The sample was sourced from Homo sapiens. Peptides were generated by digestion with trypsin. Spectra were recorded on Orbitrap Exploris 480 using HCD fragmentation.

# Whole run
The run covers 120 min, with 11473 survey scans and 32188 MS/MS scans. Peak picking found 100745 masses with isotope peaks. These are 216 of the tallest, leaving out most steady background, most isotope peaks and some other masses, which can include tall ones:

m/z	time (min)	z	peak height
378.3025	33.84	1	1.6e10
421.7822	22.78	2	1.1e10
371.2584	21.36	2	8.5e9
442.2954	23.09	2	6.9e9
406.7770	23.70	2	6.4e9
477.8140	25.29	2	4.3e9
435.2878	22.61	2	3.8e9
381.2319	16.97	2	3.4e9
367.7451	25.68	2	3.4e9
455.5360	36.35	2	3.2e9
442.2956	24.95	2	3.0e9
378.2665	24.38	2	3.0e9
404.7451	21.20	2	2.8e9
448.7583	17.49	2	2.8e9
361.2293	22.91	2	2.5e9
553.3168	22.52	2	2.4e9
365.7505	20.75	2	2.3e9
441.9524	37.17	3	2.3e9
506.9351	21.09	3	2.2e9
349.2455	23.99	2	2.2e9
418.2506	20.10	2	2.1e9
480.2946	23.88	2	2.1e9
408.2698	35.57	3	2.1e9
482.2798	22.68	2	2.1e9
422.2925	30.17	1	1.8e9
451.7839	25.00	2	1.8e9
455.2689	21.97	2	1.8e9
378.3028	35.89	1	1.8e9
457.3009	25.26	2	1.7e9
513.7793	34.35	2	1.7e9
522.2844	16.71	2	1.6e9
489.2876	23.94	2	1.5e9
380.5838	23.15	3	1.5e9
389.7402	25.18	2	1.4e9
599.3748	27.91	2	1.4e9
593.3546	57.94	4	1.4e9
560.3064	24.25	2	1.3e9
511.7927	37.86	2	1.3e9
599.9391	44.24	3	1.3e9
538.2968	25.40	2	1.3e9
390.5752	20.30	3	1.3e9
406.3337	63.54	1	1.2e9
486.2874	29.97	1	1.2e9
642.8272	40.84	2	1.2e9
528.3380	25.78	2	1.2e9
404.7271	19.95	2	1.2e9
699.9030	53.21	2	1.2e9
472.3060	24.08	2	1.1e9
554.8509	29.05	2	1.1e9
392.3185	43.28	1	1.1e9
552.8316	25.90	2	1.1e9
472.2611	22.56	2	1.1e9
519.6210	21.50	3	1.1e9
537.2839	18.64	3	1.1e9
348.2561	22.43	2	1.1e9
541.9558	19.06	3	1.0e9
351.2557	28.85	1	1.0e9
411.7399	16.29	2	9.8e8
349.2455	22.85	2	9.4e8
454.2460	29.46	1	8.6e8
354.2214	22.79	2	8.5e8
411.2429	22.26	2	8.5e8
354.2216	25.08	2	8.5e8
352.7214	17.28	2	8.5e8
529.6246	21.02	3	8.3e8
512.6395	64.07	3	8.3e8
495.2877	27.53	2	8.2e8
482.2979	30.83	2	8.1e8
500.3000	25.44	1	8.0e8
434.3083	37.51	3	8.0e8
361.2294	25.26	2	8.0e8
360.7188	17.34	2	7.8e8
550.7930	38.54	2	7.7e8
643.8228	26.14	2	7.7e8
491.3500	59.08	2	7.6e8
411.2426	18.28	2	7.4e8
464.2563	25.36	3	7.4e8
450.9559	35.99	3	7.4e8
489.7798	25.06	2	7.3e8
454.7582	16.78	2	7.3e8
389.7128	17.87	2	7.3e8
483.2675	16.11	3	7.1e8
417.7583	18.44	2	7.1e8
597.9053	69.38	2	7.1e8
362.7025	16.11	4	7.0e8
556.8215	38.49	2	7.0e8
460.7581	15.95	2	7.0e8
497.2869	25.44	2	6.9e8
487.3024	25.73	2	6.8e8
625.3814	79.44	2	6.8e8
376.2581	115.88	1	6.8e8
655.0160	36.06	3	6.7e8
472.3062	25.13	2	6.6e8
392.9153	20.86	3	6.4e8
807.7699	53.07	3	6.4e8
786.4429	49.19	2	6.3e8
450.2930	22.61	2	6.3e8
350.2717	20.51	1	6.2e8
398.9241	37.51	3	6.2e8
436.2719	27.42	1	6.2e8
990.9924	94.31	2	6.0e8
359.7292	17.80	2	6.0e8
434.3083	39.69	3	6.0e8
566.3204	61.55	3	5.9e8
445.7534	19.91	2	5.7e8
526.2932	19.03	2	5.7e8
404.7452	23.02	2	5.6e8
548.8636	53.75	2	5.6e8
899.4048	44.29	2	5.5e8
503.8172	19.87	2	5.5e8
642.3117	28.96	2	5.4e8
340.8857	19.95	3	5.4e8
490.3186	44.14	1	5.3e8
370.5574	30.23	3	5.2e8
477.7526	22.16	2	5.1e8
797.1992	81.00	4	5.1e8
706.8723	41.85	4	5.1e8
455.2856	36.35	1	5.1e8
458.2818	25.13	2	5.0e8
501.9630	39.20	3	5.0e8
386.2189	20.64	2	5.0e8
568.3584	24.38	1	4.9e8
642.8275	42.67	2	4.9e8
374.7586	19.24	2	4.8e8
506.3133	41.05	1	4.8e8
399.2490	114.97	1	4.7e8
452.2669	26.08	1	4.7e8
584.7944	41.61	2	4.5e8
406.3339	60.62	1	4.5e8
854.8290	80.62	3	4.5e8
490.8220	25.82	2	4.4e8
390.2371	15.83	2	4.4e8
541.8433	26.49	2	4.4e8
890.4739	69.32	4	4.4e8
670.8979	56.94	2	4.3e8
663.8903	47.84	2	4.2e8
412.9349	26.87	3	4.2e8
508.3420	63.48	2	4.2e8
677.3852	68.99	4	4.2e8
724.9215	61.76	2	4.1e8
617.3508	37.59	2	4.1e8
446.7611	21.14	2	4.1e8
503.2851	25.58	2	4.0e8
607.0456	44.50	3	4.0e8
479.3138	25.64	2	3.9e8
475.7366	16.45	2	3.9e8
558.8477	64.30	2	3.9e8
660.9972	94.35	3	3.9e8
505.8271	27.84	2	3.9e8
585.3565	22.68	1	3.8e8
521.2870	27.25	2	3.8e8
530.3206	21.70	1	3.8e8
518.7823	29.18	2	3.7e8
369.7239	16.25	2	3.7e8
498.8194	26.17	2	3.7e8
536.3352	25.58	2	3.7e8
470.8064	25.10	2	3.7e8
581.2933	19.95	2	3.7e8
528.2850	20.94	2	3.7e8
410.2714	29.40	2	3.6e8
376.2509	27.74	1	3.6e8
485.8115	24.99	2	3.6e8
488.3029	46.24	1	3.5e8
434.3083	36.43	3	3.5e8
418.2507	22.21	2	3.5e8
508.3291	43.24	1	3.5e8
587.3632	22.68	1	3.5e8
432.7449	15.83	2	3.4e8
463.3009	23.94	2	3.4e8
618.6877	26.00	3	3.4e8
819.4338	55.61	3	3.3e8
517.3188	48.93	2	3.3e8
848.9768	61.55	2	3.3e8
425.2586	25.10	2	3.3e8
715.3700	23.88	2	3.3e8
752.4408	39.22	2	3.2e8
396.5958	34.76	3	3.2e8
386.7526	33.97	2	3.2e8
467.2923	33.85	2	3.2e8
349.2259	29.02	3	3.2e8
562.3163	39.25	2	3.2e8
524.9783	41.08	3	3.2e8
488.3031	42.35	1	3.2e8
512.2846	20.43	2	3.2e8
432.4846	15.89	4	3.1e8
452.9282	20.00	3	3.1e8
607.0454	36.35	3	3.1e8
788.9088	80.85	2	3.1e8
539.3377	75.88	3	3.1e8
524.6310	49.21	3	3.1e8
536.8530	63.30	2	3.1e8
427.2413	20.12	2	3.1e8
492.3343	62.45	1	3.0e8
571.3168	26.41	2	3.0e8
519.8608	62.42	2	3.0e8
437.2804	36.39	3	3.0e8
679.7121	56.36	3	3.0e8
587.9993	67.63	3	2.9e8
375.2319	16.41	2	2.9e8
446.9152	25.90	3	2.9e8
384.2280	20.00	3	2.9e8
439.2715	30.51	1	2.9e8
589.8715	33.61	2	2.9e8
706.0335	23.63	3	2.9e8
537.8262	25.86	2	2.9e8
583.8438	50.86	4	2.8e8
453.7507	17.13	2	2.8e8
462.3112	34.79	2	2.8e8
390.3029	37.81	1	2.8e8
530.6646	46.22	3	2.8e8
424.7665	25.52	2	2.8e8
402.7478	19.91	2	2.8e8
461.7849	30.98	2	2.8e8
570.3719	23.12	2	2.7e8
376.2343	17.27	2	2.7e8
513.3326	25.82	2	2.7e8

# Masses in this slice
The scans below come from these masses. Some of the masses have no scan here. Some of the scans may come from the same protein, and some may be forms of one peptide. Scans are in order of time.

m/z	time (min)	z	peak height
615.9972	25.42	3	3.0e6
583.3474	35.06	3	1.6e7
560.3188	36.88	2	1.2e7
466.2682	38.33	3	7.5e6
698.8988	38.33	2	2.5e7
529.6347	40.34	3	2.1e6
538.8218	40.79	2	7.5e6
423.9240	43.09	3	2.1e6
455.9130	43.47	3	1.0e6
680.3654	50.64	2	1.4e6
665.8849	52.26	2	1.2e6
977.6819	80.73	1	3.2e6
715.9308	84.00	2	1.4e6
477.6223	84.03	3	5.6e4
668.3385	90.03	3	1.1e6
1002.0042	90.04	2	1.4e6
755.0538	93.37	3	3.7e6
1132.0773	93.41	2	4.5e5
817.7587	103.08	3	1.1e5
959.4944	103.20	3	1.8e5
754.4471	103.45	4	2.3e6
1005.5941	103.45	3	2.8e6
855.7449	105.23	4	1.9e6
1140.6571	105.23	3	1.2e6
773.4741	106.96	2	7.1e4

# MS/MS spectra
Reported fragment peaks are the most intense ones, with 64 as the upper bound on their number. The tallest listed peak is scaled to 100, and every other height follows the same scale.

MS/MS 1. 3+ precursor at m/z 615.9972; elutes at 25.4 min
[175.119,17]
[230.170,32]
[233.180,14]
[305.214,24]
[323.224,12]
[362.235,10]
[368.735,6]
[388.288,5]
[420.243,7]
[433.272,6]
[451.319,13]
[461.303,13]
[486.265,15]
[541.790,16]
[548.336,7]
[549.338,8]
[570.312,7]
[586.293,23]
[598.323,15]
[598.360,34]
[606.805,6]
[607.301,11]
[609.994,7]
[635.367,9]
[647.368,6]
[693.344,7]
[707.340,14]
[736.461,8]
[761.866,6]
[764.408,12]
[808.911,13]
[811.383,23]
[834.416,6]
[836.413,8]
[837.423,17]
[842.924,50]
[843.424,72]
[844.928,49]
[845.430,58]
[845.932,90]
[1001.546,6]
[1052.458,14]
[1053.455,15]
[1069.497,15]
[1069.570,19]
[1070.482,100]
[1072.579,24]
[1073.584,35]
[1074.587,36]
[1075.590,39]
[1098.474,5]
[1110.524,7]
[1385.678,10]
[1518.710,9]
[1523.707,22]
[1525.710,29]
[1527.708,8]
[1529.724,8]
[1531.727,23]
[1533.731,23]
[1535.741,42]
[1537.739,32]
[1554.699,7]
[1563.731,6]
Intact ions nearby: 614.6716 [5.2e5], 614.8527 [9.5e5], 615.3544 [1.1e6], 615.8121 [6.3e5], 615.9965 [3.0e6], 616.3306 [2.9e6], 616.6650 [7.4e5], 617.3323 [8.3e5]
Assignments: 451.319 y1 +K(+304.21); 736.461 y3 +RE; 368.735 y3²⁺; 541.790 y7²⁺; 1385.678 y10 +SSE; 693.344 y10²⁺; 362.235 b1 +(+304.21)-G; 461.303 b2 +V; 548.336 b3 +S; 635.367 b4 +S; 764.408 b5 +E; 1110.524 b9; 609.994 precursor-H2O³⁺; 305.214 intact tag
Peptide call: (+304.21)-GVSSESSGDREK(+304.21) (prob. 90%)
Protein: Splicing factor 3B subunit 2 (SF3B2, Q13435)

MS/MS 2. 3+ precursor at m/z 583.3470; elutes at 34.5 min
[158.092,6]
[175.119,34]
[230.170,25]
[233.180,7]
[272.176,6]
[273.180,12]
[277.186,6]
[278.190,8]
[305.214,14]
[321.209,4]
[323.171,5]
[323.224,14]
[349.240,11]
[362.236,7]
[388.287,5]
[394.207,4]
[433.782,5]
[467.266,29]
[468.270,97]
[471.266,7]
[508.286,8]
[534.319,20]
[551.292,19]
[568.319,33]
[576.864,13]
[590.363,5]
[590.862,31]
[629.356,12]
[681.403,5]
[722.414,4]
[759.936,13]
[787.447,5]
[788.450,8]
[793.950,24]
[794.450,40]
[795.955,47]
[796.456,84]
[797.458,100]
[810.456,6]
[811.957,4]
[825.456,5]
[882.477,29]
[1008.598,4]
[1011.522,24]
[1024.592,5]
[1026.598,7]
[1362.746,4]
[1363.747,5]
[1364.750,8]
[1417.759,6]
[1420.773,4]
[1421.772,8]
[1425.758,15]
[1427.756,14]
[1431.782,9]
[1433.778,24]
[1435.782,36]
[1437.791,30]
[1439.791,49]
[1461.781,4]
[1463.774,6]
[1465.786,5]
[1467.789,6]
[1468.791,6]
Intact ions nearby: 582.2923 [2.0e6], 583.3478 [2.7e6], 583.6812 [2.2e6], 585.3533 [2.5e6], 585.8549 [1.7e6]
Assignments: 175.119 y1 +R; 471.266 y4 +PQA; 568.319 y5 +P; 681.403 y6 +L; 825.456 y8 +GS; 882.477 y9 +G; 1011.522 y10 +E; 433.782 b2²⁺ +(+304.21)-K(+304.21)E; 534.319 b5²⁺ +GGS; 590.862 b6²⁺ +L; 158.092 y1-NH3; 551.292 y5-NH3; 305.214 intact tag
Peptide call: (+304.21)-K(+304.21)EGGSLPPQAR (prob. 99%)
Protein: Basement membrane-specific heparan sulfate proteoglycan core protein (HSPG2, P98160)

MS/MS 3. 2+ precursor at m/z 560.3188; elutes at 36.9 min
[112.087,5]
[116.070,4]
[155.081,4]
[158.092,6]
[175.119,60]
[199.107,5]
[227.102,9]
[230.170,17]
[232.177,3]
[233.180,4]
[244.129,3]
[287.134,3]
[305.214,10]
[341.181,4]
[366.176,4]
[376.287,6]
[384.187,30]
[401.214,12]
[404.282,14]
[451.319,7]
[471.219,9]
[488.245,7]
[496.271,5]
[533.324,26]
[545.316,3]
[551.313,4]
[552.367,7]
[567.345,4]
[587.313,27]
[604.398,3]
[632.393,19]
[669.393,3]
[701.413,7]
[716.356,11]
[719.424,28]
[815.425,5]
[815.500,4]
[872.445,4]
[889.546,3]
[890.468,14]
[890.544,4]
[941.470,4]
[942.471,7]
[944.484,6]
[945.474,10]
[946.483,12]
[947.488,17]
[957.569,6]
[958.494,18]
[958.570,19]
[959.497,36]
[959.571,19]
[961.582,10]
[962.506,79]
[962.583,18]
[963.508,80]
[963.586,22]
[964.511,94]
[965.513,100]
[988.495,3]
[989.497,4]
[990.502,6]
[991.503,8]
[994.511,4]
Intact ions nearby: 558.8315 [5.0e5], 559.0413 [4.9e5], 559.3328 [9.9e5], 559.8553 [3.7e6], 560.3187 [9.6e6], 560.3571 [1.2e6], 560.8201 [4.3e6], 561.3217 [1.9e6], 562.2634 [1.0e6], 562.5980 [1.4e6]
Assignments: 175.119 y1 +R; 401.214 y3 +PE; 488.245 y4 +S; 587.313 y5 +V; 716.356 y6 +Q(+0.98); 404.282 b1 +(+304.21)-V; 533.324 b2 +Q(+0.98); 632.393 b3 +V; 719.424 b4 +S; 158.092 y1-NH3; 287.134 y2-NH3; 384.187 y3-NH3; 471.219 y4-NH3; 701.413 b4-H2O; 376.287 a1; 604.398 a3; 551.313 precursor-H2O²⁺; 112.087 imm R-NH3; 305.214 intact tag
Peptide call: (+304.21)-VQ(+0.98)VSPER (prob. 99%)
Protein: Basement membrane-specific heparan sulfate proteoglycan core protein (HSPG2, P98160)

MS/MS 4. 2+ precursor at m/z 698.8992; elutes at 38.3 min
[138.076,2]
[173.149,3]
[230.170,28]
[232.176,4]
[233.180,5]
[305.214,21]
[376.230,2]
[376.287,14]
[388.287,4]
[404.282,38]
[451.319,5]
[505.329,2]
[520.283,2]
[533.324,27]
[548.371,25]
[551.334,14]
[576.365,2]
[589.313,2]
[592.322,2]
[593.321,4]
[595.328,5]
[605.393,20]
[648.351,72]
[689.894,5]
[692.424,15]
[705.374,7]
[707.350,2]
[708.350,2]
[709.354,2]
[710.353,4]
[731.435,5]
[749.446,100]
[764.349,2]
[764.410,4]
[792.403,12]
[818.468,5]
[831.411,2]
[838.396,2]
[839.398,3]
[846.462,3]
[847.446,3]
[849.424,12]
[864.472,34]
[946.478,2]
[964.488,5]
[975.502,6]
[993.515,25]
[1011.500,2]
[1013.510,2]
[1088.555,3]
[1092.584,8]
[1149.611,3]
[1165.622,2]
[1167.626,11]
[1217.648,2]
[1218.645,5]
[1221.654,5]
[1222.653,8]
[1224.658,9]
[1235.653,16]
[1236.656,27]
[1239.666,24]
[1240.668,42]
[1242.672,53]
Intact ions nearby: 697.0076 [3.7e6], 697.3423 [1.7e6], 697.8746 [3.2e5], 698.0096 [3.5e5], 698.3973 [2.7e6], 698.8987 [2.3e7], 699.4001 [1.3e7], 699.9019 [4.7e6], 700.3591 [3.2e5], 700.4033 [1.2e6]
Assignments: 451.319 y1 +K(+304.21); 548.371 y2 +P; 605.393 y3 +G; 692.424 y4 +S; 749.446 y5 +G; 864.472 y6 +N(+0.98); 993.515 y7 +E; 404.282 b1 +(+304.21)-V; 533.324 b2 +E; 648.351 b3 +N(+0.98); 705.374 b4 +G; 792.403 b5 +S; 849.424 b6 +G; 946.478 b7 +P; 731.435 y5-H2O; 846.462 y6-H2O; 847.446 y6-NH3; 975.502 y7-H2O; 831.411 b6-H2O; 376.287 a1; 505.329 a2; 764.410 a5; 689.894 precursor-H2O²⁺; 305.214 intact tag
Peptide call: (+304.21)-VEN(+0.98)GSGPK(+304.21) (prob. 99%)
Protein: Basement membrane-specific heparan sulfate proteoglycan core protein (HSPG2, P98160)

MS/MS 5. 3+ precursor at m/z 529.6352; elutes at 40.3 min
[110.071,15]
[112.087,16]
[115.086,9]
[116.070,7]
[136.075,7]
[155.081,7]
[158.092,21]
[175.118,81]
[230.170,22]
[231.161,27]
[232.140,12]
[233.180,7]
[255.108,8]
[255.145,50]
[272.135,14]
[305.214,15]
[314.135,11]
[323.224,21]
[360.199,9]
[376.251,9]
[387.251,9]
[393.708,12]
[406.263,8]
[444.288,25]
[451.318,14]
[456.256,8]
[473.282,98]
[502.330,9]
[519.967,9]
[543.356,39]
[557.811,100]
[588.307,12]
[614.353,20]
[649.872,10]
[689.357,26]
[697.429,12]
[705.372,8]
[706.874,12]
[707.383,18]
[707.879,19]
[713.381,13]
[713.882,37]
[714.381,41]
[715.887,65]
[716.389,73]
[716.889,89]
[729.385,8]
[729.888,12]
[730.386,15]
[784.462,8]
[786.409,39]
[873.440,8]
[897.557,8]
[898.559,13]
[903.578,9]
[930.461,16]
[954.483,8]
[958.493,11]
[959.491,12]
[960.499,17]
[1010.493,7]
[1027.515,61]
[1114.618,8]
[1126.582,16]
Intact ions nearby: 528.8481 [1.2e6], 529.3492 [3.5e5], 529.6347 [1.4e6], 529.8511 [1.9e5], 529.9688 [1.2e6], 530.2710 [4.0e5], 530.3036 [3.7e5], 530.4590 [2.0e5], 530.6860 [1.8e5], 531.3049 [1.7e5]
Assignments: 175.118 y1 +R; 360.199 y3 +AN; 473.282 y4 +L; 588.307 y5 +N(+0.98); 689.357 y6 +T; 786.409 y7 +P; 393.708 y7²⁺; 873.440 y8 +S; 930.461 y9 +G; 1027.515 y10 +P; 1126.582 y11 +V; 231.161 b1²⁺ +(+304.21)-R; 1114.618 b8; 557.811 b8²⁺; 614.353 b9²⁺ +L; 649.872 b10²⁺ +A; 158.092 y1-NH3; 272.135 y2-NH3; 456.256 y4-NH3; 1010.493 y10-NH3; 543.356 b2-NH3; 697.429 b4-NH3; 784.462 b5-NH3; 155.081 PG internal; 314.135 PTN(+0.98) internal; 112.087 imm R-NH3; 305.214 intact tag
Peptide call: (+304.21)-RVPGSPTN(+0.98)LANR (prob. 99%)
Protein: Basement membrane-specific heparan sulfate proteoglycan core protein (HSPG2, P98160)

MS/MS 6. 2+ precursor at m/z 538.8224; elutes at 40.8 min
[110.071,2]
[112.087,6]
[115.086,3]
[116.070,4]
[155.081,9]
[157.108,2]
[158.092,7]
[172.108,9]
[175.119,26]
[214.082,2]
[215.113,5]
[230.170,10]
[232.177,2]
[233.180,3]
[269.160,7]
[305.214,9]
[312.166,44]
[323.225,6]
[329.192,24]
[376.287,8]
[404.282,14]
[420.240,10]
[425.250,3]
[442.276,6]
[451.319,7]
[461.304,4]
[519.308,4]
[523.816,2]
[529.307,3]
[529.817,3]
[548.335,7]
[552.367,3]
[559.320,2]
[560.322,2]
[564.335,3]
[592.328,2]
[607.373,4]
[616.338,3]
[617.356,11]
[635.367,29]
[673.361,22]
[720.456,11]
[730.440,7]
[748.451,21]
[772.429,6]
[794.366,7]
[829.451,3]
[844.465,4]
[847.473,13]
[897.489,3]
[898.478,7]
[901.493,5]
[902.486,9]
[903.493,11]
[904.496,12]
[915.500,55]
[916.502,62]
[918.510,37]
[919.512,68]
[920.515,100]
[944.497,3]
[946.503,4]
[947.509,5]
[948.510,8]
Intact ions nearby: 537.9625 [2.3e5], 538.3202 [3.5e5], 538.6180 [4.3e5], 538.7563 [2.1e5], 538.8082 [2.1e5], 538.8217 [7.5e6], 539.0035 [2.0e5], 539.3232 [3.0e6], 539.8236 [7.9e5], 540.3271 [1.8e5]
Assignments: 175.119 y1 +R; 329.192 y3 +PG; 442.276 y4 +L; 529.307 y5 +S; 616.338 y6 +S; 673.361 y7 +G; 404.282 b1 +(+304.21)-V; 461.304 b2 +G; 548.335 b3 +S; 635.367 b4 +S; 748.451 b5 +L; 157.108 y1-H2O; 158.092 y1-NH3; 215.113 y2-NH3; 312.166 y3-NH3; 425.250 y4-NH3; 617.356 b4-H2O; 730.440 b5-H2O; 376.287 a1; 607.373 a4; 720.456 a5; 529.817 precursor-H2O²⁺; 112.087 imm R-NH3; 305.214 intact tag
Peptide call: (+304.21)-VGSSLPGR (prob. 99%)
Protein: Basement membrane-specific heparan sulfate proteoglycan core protein (HSPG2, P98160)

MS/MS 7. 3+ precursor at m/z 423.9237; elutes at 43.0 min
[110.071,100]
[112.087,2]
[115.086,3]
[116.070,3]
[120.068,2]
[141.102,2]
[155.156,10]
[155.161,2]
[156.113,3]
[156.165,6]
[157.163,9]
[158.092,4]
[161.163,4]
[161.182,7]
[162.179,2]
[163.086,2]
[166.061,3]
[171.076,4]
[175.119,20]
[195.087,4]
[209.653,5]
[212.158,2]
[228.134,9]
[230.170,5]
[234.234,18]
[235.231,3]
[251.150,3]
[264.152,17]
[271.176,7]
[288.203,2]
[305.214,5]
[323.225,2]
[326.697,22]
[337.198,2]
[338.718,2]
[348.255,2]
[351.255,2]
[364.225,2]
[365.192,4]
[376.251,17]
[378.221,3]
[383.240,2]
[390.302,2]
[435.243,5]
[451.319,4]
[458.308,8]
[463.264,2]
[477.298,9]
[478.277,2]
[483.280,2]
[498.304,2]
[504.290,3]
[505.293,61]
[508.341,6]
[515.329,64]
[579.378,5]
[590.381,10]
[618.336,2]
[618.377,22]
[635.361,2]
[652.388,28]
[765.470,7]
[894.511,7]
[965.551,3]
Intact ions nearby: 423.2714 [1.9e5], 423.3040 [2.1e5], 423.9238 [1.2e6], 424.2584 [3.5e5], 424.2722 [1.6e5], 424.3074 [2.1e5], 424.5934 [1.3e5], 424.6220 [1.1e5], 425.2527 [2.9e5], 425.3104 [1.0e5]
Assignments: 175.119 y1 +R; 288.203 y2 +L; 458.308 y4 +GI; 515.329 y5 +G; 652.388 y6 +H; 326.697 y6²⁺; 765.470 y7 +I; 383.240 y7²⁺; 894.511 y8 +Q(+0.98); 376.251 b1 +(+304.21)-A; 505.293 b2 +Q(+0.98); 618.377 b3 +I; 378.221 b4²⁺ +H; 435.243 b6²⁺ +GG; 158.092 y1-NH3; 271.176 y2-NH3; 498.304 y5-NH3; 635.361 y6-NH3; 348.255 a1; 477.298 a2; 590.381 a3; 195.087 HG internal; 228.134 GGI internal; 251.150 IH internal; 365.192 IHGG internal; 110.071 imm H; 112.087 imm R-NH3; 305.214 intact tag
Peptide call: (+304.21)-AQ(+0.98)IHGGILR (prob. 99%)
Protein: Basement membrane-specific heparan sulfate proteoglycan core protein (HSPG2, P98160)

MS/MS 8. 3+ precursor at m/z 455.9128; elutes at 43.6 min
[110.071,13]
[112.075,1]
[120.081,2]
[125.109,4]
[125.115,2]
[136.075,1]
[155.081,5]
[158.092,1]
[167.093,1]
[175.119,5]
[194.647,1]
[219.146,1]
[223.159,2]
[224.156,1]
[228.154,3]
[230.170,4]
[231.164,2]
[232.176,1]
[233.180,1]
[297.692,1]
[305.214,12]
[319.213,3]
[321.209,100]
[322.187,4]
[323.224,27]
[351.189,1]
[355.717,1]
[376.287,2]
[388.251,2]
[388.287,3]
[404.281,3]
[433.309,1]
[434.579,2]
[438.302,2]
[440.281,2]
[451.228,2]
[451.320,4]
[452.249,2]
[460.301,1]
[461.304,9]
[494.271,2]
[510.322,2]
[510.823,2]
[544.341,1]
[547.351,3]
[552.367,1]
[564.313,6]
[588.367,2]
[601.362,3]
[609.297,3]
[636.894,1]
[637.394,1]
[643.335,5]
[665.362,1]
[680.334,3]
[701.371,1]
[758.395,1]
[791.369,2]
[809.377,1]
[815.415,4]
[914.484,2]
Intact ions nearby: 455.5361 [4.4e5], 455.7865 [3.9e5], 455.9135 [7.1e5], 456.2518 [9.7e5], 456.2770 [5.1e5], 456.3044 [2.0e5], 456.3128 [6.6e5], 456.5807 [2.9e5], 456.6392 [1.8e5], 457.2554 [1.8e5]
Assignments: 175.119 y1 +R; 322.187 y2 +F; 451.228 y3 +E; 564.313 y4 +L; 701.371 y5 +H; 351.189 y5²⁺; 758.395 y6 +G; 815.415 y7 +G; 914.484 y8 +V; 452.249 b1 +(+304.21)-M(+15.99); 665.362 b4 +VGG; 158.092 y1-NH3; 544.341 b3-CH4SO; 601.362 b4-CH4SO; 434.579 precursor-CH4SO³⁺; 110.071 imm H; 120.081 imm F; 305.214 intact tag
Peptide call: (+304.21)-M(+15.99)VGGHLEFR (prob. 99%)
Protein: Basement membrane-specific heparan sulfate proteoglycan core protein (HSPG2, P98160)

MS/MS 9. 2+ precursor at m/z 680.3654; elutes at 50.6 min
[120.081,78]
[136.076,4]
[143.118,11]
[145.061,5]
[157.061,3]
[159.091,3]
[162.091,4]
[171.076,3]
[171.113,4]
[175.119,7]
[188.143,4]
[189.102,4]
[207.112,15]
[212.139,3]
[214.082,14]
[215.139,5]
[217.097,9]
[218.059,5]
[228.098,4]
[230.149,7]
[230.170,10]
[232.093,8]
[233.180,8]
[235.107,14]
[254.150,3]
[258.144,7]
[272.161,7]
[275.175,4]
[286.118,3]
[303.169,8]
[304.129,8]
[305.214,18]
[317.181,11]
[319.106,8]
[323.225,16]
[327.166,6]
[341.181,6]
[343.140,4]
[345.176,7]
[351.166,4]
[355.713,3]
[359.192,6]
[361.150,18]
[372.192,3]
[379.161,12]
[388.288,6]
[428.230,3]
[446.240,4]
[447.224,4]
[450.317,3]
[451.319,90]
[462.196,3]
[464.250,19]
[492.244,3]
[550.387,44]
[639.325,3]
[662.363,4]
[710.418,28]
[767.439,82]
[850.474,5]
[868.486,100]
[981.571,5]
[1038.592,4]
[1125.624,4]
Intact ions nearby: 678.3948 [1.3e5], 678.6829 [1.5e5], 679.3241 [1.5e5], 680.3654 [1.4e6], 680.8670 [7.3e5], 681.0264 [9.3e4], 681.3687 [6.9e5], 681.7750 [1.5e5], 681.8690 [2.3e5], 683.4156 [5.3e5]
Assignments: 451.319 y1 +K(+304.21); 550.387 y2 +V; 710.418 y3 +C(+57.02); 767.439 y4 +G; 868.486 y5 +T; 981.571 y6 +I; 1038.592 y7 +G; 1125.624 y8 +S; 235.107 b2 +FS; 379.161 b4 +SG; 492.244 b5 +I; 850.474 y5-H2O; 217.097 b2-H2O; 304.129 b3-H2O; 361.150 b4-H2O; 207.112 a2; 351.166 a4; 464.250 a5; 143.118 GI-CO internal; 145.061 SG internal; 171.113 GI internal; 214.082 SSG-H2O internal; 215.139 IT internal; 218.059 GC(+57.02) internal; 232.093 SSG internal; 254.150 GIT-H2O internal; 258.144 SGI internal; 272.161 GIT internal; 319.106 TGC(+57.02) internal; 345.176 SSGI internal; 359.192 SGIT internal; 120.081 imm F; 305.214 intact tag
Peptide call: FSSGITGC(+57.02)VK(+304.21) (prob. 99%)
Protein: Basement membrane-specific heparan sulfate proteoglycan core protein (HSPG2, P98160)

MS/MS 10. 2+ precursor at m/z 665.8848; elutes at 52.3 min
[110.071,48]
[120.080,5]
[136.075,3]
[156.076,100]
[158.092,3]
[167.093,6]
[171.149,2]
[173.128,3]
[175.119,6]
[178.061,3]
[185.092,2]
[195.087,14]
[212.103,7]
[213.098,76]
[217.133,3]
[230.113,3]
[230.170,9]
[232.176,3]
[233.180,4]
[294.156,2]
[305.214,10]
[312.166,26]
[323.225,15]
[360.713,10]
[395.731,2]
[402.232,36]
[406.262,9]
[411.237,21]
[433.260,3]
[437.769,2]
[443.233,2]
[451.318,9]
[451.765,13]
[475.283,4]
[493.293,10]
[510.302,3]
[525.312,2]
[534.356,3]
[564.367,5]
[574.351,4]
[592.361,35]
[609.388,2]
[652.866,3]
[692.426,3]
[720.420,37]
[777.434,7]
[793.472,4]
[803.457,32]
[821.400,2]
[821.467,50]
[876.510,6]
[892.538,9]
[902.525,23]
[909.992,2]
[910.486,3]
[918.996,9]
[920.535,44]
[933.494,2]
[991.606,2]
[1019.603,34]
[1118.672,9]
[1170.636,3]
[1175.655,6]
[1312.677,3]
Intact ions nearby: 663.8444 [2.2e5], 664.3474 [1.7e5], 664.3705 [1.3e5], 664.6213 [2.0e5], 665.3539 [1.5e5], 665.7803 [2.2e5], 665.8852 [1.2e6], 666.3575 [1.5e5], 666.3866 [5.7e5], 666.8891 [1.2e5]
Assignments: 156.076 y1 +H; 213.098 y2 +G; 312.166 y3 +V; 411.237 y4 +V; 510.302 y5 +V; 406.262 b1 +(+304.21)-T; 493.293 b2 +S; 592.361 b3 +V; 720.420 b4 +Q; 821.467 b5 +T; 920.535 b6 +V; 1019.603 b7 +V; 1118.672 b8 +V; 195.087 y2-H2O; 294.156 y3-H2O; 475.283 b2-H2O; 574.351 b3-H2O; 803.457 b5-H2O; 902.525 b6-H2O; 564.367 a3; 692.426 a4; 793.472 a5; 892.538 a6; 991.606 a7; 212.103 QT-H2O internal; 230.113 QT internal; 110.071 imm H; 305.214 intact tag
Peptide call: (+304.21)-TSVQTVVVGH (prob. 99%)
Protein: Basement membrane-specific heparan sulfate proteoglycan core protein (HSPG2, P98160)

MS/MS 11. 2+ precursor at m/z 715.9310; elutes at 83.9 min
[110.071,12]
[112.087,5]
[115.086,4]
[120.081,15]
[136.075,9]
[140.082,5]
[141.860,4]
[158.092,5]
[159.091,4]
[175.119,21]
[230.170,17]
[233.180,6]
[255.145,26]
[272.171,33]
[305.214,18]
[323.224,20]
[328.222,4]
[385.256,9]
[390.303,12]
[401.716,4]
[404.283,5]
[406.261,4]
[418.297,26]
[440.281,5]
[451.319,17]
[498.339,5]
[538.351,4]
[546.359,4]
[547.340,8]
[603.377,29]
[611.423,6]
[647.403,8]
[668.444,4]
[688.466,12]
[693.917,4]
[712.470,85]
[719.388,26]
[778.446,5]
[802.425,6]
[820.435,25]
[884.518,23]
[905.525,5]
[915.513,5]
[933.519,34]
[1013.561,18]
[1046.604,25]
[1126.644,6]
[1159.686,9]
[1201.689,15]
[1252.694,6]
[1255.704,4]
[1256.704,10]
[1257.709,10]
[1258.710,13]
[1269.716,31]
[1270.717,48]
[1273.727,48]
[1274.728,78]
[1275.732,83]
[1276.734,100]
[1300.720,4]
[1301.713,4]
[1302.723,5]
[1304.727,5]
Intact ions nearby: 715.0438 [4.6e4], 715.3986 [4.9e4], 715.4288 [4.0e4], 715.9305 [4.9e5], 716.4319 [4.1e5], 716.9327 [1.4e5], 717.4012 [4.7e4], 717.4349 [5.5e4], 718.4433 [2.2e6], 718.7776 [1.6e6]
Assignments: 175.119 y1 +R; 272.171 y2 +P; 385.256 y3 +I; 498.339 y4 +I; 611.423 y5 +L; 712.470 y6 +T; 884.518 y8 +GD; 1013.561 y9 +E; 418.297 b1 +(+304.21)-L; 547.340 b2 +E; 719.388 b4 +GD; 820.435 b5 +T; 933.519 b6 +L; 1046.604 b7 +I; 1159.686 b8 +I; 158.092 y1-NH3; 255.145 y2-NH3; 802.425 b5-H2O; 915.513 b6-H2O; 390.303 a1; 905.525 a6; 328.222 TLI internal; 112.087 imm R-NH3; 305.214 intact tag
Peptide call: (+304.21)-LEGDTLIIPR (prob. 99%)
Protein: Basement membrane-specific heparan sulfate proteoglycan core protein (HSPG2, P98160)

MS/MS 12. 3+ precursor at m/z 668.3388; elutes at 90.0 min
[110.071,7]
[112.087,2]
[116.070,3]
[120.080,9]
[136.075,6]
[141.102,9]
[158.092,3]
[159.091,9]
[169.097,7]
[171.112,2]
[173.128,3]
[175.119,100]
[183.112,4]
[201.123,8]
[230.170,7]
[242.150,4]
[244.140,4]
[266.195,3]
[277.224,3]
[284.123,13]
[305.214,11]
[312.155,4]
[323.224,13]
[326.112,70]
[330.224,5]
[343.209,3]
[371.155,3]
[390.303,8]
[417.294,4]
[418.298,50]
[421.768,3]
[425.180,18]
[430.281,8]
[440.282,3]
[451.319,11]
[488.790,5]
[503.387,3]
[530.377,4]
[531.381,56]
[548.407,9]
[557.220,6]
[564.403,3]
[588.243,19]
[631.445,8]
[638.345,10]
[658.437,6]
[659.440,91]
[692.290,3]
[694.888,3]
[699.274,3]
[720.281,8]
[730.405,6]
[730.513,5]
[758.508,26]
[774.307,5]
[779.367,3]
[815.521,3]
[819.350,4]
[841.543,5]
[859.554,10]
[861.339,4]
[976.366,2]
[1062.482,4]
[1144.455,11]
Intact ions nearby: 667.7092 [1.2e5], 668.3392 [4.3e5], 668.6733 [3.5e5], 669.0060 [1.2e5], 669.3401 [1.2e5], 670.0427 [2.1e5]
Assignments: 175.119 y1 +R; 326.112 y2 +C(+47.98); 425.180 y3 +V; 588.243 y4 +Y; 774.307 y6 +GE; 861.339 y7 +S; 976.366 y8 +D; 1144.455 y10 +PA; 418.298 b1 +(+304.21)-L; 531.381 b2 +L; 659.440 b3 +Q; 758.508 b4 +V; 859.554 b5 +T; 158.092 y1-NH3; 699.274 y5-H2O; 841.543 b5-H2O; 390.303 a1; 503.387 a2; 631.445 a3; 730.513 a4; 141.102 PA-CO internal; 169.097 PA internal; 173.128 VT-CO internal; 183.112 VT-H2O internal; 201.123 VT internal; 242.150 LQ internal; 284.123 PAD internal; 371.155 PADS internal; 557.220 PADSGE internal; 112.087 imm R-NH3; 136.075 imm Y; 305.214 intact tag
Peptide call: (+304.21)-LLQVTPADSGEYVC(+47.98)R (prob. 90%)
Protein: Basement membrane-specific heparan sulfate proteoglycan core protein (HSPG2, P98160)

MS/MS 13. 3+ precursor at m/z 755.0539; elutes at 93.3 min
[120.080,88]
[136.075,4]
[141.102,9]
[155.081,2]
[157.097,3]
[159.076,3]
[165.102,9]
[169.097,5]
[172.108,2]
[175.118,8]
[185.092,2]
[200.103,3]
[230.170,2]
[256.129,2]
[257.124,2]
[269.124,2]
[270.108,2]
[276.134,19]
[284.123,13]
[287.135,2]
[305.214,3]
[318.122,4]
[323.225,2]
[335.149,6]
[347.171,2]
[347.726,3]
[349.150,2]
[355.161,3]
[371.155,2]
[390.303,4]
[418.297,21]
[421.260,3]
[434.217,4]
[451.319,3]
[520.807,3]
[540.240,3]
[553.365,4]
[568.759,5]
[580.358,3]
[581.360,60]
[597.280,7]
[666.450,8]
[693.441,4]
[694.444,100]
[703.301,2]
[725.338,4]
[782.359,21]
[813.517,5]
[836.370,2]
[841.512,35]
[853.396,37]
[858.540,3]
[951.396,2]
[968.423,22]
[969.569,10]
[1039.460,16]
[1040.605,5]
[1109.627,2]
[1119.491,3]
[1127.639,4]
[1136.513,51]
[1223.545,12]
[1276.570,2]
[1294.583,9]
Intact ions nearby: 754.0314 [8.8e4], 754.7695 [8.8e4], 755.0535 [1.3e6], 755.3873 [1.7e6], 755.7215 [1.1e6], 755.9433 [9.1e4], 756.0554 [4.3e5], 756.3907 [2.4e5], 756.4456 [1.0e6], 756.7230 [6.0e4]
Assignments: 175.118 y1 +R; 335.149 y2 +C(+57.02); 434.217 y3 +V; 597.280 y4 +Y; 725.338 y5 +Q; 782.359 y6 +G; 853.396 y7 +A; 968.423 y8 +D; 1039.460 y9 +A; 1136.513 y10 +P; 568.759 y10²⁺; 1223.545 y11 +S; 1294.583 y12 +A; 418.297 b1 +(+304.21)-L; 581.360 b2 +Y; 694.444 b3 +I; 841.512 b4 +F; 969.569 b5 +Q; 1040.605 b6 +A; 1127.639 b7 +S; 318.122 y2-NH3; 836.370 y7-NH3; 951.396 y8-NH3; 1119.491 y10-NH3; 1276.570 y12-H2O; 1109.627 b7-H2O; 390.303 a1; 553.365 a2; 666.450 a3; 813.517 a4; 141.102 PA-CO internal; 157.097 SP-CO internal; 159.076 AS internal; 169.097 PA internal; 172.108 QA-CO internal; 185.092 SP internal; 200.103 QA internal; 256.129 ASP internal; 257.124 AGQ internal; 269.124 QAS-H2O internal; 276.134 FQ internal; 284.123 PAD internal; 287.135 QAS internal; 347.171 FQA internal; 349.150 GQY internal; 355.161 PADA internal; 371.155 SPAD internal; 540.240 PADAGQ internal; 120.080 imm F; 136.075 imm Y; 305.214 intact tag
Peptide call: (+304.21)-LYIFQASPADAGQYVC(+57.02)R (prob. 99%)
Protein: Basement membrane-specific heparan sulfate proteoglycan core protein (HSPG2, P98160)

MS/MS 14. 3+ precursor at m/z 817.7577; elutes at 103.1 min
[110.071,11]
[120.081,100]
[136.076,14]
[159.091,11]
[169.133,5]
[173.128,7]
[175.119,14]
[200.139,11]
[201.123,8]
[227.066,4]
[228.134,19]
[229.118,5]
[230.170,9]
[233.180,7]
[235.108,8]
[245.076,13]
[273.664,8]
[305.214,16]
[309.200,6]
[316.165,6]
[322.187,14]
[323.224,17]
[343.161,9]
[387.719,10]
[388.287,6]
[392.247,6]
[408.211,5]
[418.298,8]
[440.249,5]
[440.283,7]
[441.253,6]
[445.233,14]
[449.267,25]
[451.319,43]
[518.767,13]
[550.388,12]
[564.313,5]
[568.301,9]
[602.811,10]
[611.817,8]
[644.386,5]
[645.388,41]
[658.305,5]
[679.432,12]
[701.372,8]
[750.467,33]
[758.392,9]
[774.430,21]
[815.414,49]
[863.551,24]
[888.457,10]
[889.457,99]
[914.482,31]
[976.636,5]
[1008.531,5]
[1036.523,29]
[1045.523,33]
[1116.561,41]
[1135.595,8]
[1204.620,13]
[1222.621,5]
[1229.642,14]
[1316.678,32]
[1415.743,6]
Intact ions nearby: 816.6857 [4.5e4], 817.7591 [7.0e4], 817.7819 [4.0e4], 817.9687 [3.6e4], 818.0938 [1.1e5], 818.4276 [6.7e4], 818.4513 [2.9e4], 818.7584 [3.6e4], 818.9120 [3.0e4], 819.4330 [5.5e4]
Compared with scan 8, this peptide measures about 1085.53 Da heavier. Recurring here: that scan's y1, y2, y4, y5, y6, y7 and y8.
Assignments: 175.119 y1 +R; 322.187 y2 +F; 564.313 y4 +LE; 701.372 y5 +H; 758.392 y6 +G; 815.414 y7 +G; 408.211 y7²⁺; 914.482 y8 +V; 1045.523 y9 +M; 1116.561 y10 +A; 1229.642 y11 +L; 1316.678 y12 +S; 1415.743 y13 +V; 392.247 b1 +(+304.21)-S; 449.267 b2 +G; 645.388 b4 +PV; 774.430 b5 +E; 889.457 b6 +D; 1036.523 b7 +F; 1135.595 b8 +V; 1222.621 b9 +S; 1204.620 b9-H2O; 1008.531 a7; 173.128 SL-CO internal; 201.123 SL internal; 227.066 ED-H2O internal; 229.118 VE internal; 245.076 ED internal; 110.071 imm H; 120.081 imm F; 305.214 intact tag
Peptide call: (+304.21)-SGPVEDFVSLAMVGGHLEFR (prob. 99%)
Protein: Basement membrane-specific heparan sulfate proteoglycan core protein (HSPG2, P98160)

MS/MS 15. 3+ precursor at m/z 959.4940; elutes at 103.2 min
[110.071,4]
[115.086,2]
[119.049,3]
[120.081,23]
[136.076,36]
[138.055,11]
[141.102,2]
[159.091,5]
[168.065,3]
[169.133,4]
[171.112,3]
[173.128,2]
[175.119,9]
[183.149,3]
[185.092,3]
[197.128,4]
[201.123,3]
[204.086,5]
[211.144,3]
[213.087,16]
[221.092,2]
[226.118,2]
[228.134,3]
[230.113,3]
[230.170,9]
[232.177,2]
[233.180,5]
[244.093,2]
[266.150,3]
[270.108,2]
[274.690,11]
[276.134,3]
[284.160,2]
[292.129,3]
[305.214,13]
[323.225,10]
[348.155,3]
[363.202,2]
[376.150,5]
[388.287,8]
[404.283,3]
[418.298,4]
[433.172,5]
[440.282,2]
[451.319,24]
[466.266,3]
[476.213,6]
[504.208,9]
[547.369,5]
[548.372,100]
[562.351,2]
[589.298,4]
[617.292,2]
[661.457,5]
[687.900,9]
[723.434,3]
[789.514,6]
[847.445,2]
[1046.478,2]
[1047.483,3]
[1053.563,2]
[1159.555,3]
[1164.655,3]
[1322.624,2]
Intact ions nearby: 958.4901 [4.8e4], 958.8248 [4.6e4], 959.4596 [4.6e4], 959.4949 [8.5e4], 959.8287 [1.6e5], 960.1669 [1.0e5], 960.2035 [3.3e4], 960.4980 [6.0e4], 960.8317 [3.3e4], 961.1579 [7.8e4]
Assignments: 451.319 y1 +K(+304.21); 548.372 y2 +P; 274.690 y2²⁺; 661.457 y3 +I; 789.514 y5 +GA; 1164.655 y8 +PDY; 276.134 b2 +FQ; 1046.478 b9; 1159.555 b10 +L; 1322.624 b11 +Y; 171.112 GL internal; 183.149 IP-CO internal; 185.092 PD-CO internal; 211.144 IP internal; 213.087 PD internal; 221.092 GY internal; 228.134 LN internal; 244.093 NE internal; 292.129 YGA internal; 376.150 YPD internal; 433.172 GYPD internal; 504.208 PDYGA internal; 617.292 PDYGAI internal; 120.081 imm F; 136.076 imm Y; 305.214 intact tag; 1047.483 b9+i
Peptide call: FQGLDLNEELYLGGYPDYGAIPK(+304.21) (prob. 90%)
Protein: Basement membrane-specific heparan sulfate proteoglycan core protein (HSPG2, P98160)

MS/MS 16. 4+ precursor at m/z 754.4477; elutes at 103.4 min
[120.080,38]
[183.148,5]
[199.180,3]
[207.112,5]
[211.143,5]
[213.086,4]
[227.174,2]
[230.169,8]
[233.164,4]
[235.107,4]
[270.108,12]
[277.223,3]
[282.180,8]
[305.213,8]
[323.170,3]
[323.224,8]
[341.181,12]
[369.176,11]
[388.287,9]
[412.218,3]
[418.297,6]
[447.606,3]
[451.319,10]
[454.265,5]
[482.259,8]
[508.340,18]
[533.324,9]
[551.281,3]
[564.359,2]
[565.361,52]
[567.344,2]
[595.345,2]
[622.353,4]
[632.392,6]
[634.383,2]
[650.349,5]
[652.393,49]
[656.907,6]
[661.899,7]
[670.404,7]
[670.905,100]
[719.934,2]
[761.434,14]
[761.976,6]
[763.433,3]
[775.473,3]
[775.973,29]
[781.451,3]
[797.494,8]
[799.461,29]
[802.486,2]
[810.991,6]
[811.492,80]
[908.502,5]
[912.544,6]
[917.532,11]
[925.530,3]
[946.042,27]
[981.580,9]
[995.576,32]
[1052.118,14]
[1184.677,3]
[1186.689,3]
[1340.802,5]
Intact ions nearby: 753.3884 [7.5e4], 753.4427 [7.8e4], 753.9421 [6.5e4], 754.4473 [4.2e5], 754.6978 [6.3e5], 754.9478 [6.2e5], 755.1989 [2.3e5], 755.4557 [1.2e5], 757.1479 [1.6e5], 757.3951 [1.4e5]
Assignments: 451.319 y1 +K(+304.21); 508.340 y2 +G; 565.361 y3 +G; 652.393 y4 +S; 799.461 y5 +F; 912.544 y6 +L; 418.297 b1 +(+304.21)-L; 533.324 b2 +D; 632.392 b3 +V; 761.434 b4 +E; 908.502 b5 +F; 1340.802 b6 +K(+304.21); 670.905 b6²⁺; 775.973 b8²⁺ +PL; 811.492 b9²⁺ +A; 917.532 b11²⁺ +PD; 946.042 b12²⁺ +G; 995.576 b13²⁺ +V; 1052.118 b14²⁺ +L; 634.383 y4-H2O; 781.451 y5-H2O; 661.899 b6-H2O²⁺; 802.486 b9-H2O²⁺; 183.148 PL-CO internal; 199.180 LL-CO internal; 207.112 FS-CO internal; 211.143 PL internal; 213.086 PD internal; 227.174 LL internal; 235.107 FS internal; 270.108 PDG internal; 282.180 PLA internal; 369.176 PDGV internal; 482.259 PDGVL internal; 551.281 PLAPDG internal; 595.345 PDGVLL internal; 120.080 imm F; 305.213 intact tag
Peptide call: (+304.21)-LDVEFK(+304.21)PLAPDGVLLFSGGK(+304.21) (prob. 99%)
Protein: Basement membrane-specific heparan sulfate proteoglycan core protein (HSPG2, P98160)

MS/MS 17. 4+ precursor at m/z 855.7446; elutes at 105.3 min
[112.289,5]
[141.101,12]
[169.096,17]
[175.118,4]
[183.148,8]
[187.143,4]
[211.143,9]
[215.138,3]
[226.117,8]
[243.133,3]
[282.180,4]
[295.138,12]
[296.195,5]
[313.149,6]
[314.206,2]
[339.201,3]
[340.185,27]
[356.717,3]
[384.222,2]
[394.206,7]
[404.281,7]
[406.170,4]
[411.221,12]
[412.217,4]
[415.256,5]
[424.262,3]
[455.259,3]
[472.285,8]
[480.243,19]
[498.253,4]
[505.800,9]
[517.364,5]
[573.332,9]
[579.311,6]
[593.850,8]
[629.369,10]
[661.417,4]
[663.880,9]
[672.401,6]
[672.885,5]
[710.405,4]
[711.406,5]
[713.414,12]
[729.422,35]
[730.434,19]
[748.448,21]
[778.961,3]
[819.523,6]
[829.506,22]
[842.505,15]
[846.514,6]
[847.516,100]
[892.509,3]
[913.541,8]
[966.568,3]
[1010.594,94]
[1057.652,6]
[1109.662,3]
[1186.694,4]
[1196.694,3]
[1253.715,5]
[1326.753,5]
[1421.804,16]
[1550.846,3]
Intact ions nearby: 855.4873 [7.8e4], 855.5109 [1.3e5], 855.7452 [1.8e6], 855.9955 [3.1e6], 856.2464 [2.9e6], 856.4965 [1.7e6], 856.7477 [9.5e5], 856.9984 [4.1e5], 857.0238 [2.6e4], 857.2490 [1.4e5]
Assignments: 175.118 y1 +R; 472.285 y4 +PTV; 573.332 y5 +T; 672.401 y6 +V; 729.422 y7 +G; 842.505 y8 +L; 913.541 y9 +A; 1010.594 y10 +P; 505.800 y10²⁺; 1109.662 y11 +V; 1196.694 y12 +S; 1253.715 y13 +G; 1421.804 y15 +PA; 711.406 y15²⁺; 1550.846 y16 +E; 404.281 b1 +(+304.21)-V; 517.364 b2 +L; 661.417 b4 +GS; 748.448 b5 +S; 847.516 b6 +V; 1057.652 b8 +PL; 1186.694 b9 +E; 455.259 y4-NH3; 730.434 b5-H2O; 829.506 b6-H2O; 1326.753 b11-H2O; 819.523 a6; 141.101 PA-CO internal; 169.096 PA internal; 183.148 PL-CO internal; 187.143 TI-CO internal; 211.143 PL internal; 215.138 TI internal; 226.117 PAG internal; 243.133 LE internal; 282.180 PAL internal; 296.195 LVT-H2O internal; 313.149 PAGS internal; 314.206 LVT internal; 339.201 PALG internal; 340.185 PLE internal; 411.221 PLEA internal; 412.217 PAGSV internal; 498.253 PLEAS internal
Peptide call: (+304.21)-VLGSSVPLEASVLVTIEPAGSVPALGVTPTVR (prob. 99%)
Protein: Basement membrane-specific heparan sulfate proteoglycan core protein (HSPG2, P98160)

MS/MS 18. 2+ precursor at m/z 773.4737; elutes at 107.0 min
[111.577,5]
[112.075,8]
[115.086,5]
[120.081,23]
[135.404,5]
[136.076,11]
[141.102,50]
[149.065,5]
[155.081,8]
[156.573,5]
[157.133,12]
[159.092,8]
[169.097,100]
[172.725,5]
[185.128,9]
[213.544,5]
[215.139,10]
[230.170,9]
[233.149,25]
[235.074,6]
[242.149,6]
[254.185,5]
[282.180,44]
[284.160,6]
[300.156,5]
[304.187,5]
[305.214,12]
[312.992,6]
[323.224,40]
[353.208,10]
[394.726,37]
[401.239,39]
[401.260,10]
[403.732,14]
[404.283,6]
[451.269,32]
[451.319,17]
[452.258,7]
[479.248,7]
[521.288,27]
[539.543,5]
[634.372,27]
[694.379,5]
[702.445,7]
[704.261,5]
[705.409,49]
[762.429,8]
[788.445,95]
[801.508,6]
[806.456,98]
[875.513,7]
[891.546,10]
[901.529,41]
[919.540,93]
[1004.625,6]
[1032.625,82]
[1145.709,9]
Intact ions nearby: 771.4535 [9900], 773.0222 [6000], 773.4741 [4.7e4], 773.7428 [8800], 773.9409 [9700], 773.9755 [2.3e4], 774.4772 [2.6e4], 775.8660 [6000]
Assignments: 233.149 y2 +IT; 304.187 y3 +A; 401.239 y4 +P; 521.288 b2 +(+304.21)-TD; 634.372 b3 +I; 705.409 b4 +A; 806.456 b5 +T; 919.540 b6 +L; 1032.625 b7 +L; 1145.709 b8 +I; 215.139 y2-H2O; 788.445 b5-H2O; 901.529 b6-H2O; 891.546 a6; 1004.625 a7; 141.102 PA-CO internal; 157.133 IA-CO internal; 169.097 PA internal; 185.128 IA internal; 282.180 IPA internal; 300.156 DIA internal; 305.214 intact tag
Peptide call: (+304.21)-TDIATLLIPAIT (prob. 99%)
Protein: Basement membrane-specific heparan sulfate proteoglycan core protein (HSPG2, P98160)

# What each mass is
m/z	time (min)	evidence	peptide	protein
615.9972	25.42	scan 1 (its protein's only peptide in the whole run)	(+304.21)-GVSSESSGDREK(+304.21)	SF3B2 (rests on one peptide)
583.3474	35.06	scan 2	(+304.21)-K(+304.21)EGGSLPPQAR	HSPG2
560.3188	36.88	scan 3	(+304.21)-VQ(+0.98)VSPER	HSPG2
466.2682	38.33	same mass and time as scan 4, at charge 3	(+304.21)-VEN(+0.98)GSGPK(+304.21)	HSPG2
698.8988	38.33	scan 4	(+304.21)-VEN(+0.98)GSGPK(+304.21)	HSPG2
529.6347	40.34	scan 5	(+304.21)-RVPGSPTN(+0.98)LANR	HSPG2
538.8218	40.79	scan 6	(+304.21)-VGSSLPGR	HSPG2
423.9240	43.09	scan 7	(+304.21)-AQ(+0.98)IHGGILR	HSPG2
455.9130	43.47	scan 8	(+304.21)-M(+15.99)VGGHLEFR	HSPG2
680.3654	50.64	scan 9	FSSGITGC(+57.02)VK(+304.21)	HSPG2
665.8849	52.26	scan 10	(+304.21)-TSVQTVVVGH	HSPG2
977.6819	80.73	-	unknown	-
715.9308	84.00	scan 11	(+304.21)-LEGDTLIIPR	HSPG2
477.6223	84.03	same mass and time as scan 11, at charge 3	(+304.21)-LEGDTLIIPR	HSPG2
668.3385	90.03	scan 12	(+304.21)-LLQVTPADSGEYVC(+47.98)R	HSPG2
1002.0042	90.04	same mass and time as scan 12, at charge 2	(+304.21)-LLQVTPADSGEYVC(+47.98)R	HSPG2
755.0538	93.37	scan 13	(+304.21)-LYIFQASPADAGQYVC(+57.02)R	HSPG2
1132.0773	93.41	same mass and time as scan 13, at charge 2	(+304.21)-LYIFQASPADAGQYVC(+57.02)R	HSPG2
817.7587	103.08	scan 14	(+304.21)-SGPVEDFVSLAMVGGHLEFR	HSPG2
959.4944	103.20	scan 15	FQGLDLNEELYLGGYPDYGAIPK(+304.21)	HSPG2
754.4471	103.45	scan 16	(+304.21)-LDVEFK(+304.21)PLAPDGVLLFSGGK(+304.21)	HSPG2
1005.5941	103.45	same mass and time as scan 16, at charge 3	(+304.21)-LDVEFK(+304.21)PLAPDGVLLFSGGK(+304.21)	HSPG2
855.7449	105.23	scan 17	(+304.21)-VLGSSVPLEASVLVTIEPAGSVPALGVTPTVR	HSPG2
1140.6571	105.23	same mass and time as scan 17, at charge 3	(+304.21)-VLGSSVPLEASVLVTIEPAGSVPALGVTPTVR	HSPG2
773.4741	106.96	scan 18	(+304.21)-TDIATLLIPAIT	HSPG2

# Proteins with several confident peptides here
- Scans 2, 3, 4, 5, 6, 7, 8, 9, 10, 11, 12, 13, 14, 15, 16, 17 and 18: 17 peptides of Basement membrane-specific heparan sulfate proteoglycan core protein (HSPG2, P98160). These scans cover residues 1911-1919, 1958-1964, 1991-2001, 2005-2016, 2119-2126, 2296-2312, 2409-2440, 2490-2504, 3258-3267, 3335-3342, 3495-3504, 3708-3719, 3787-3809, 3953-3992 and 4348-4357 of its 4391 residues.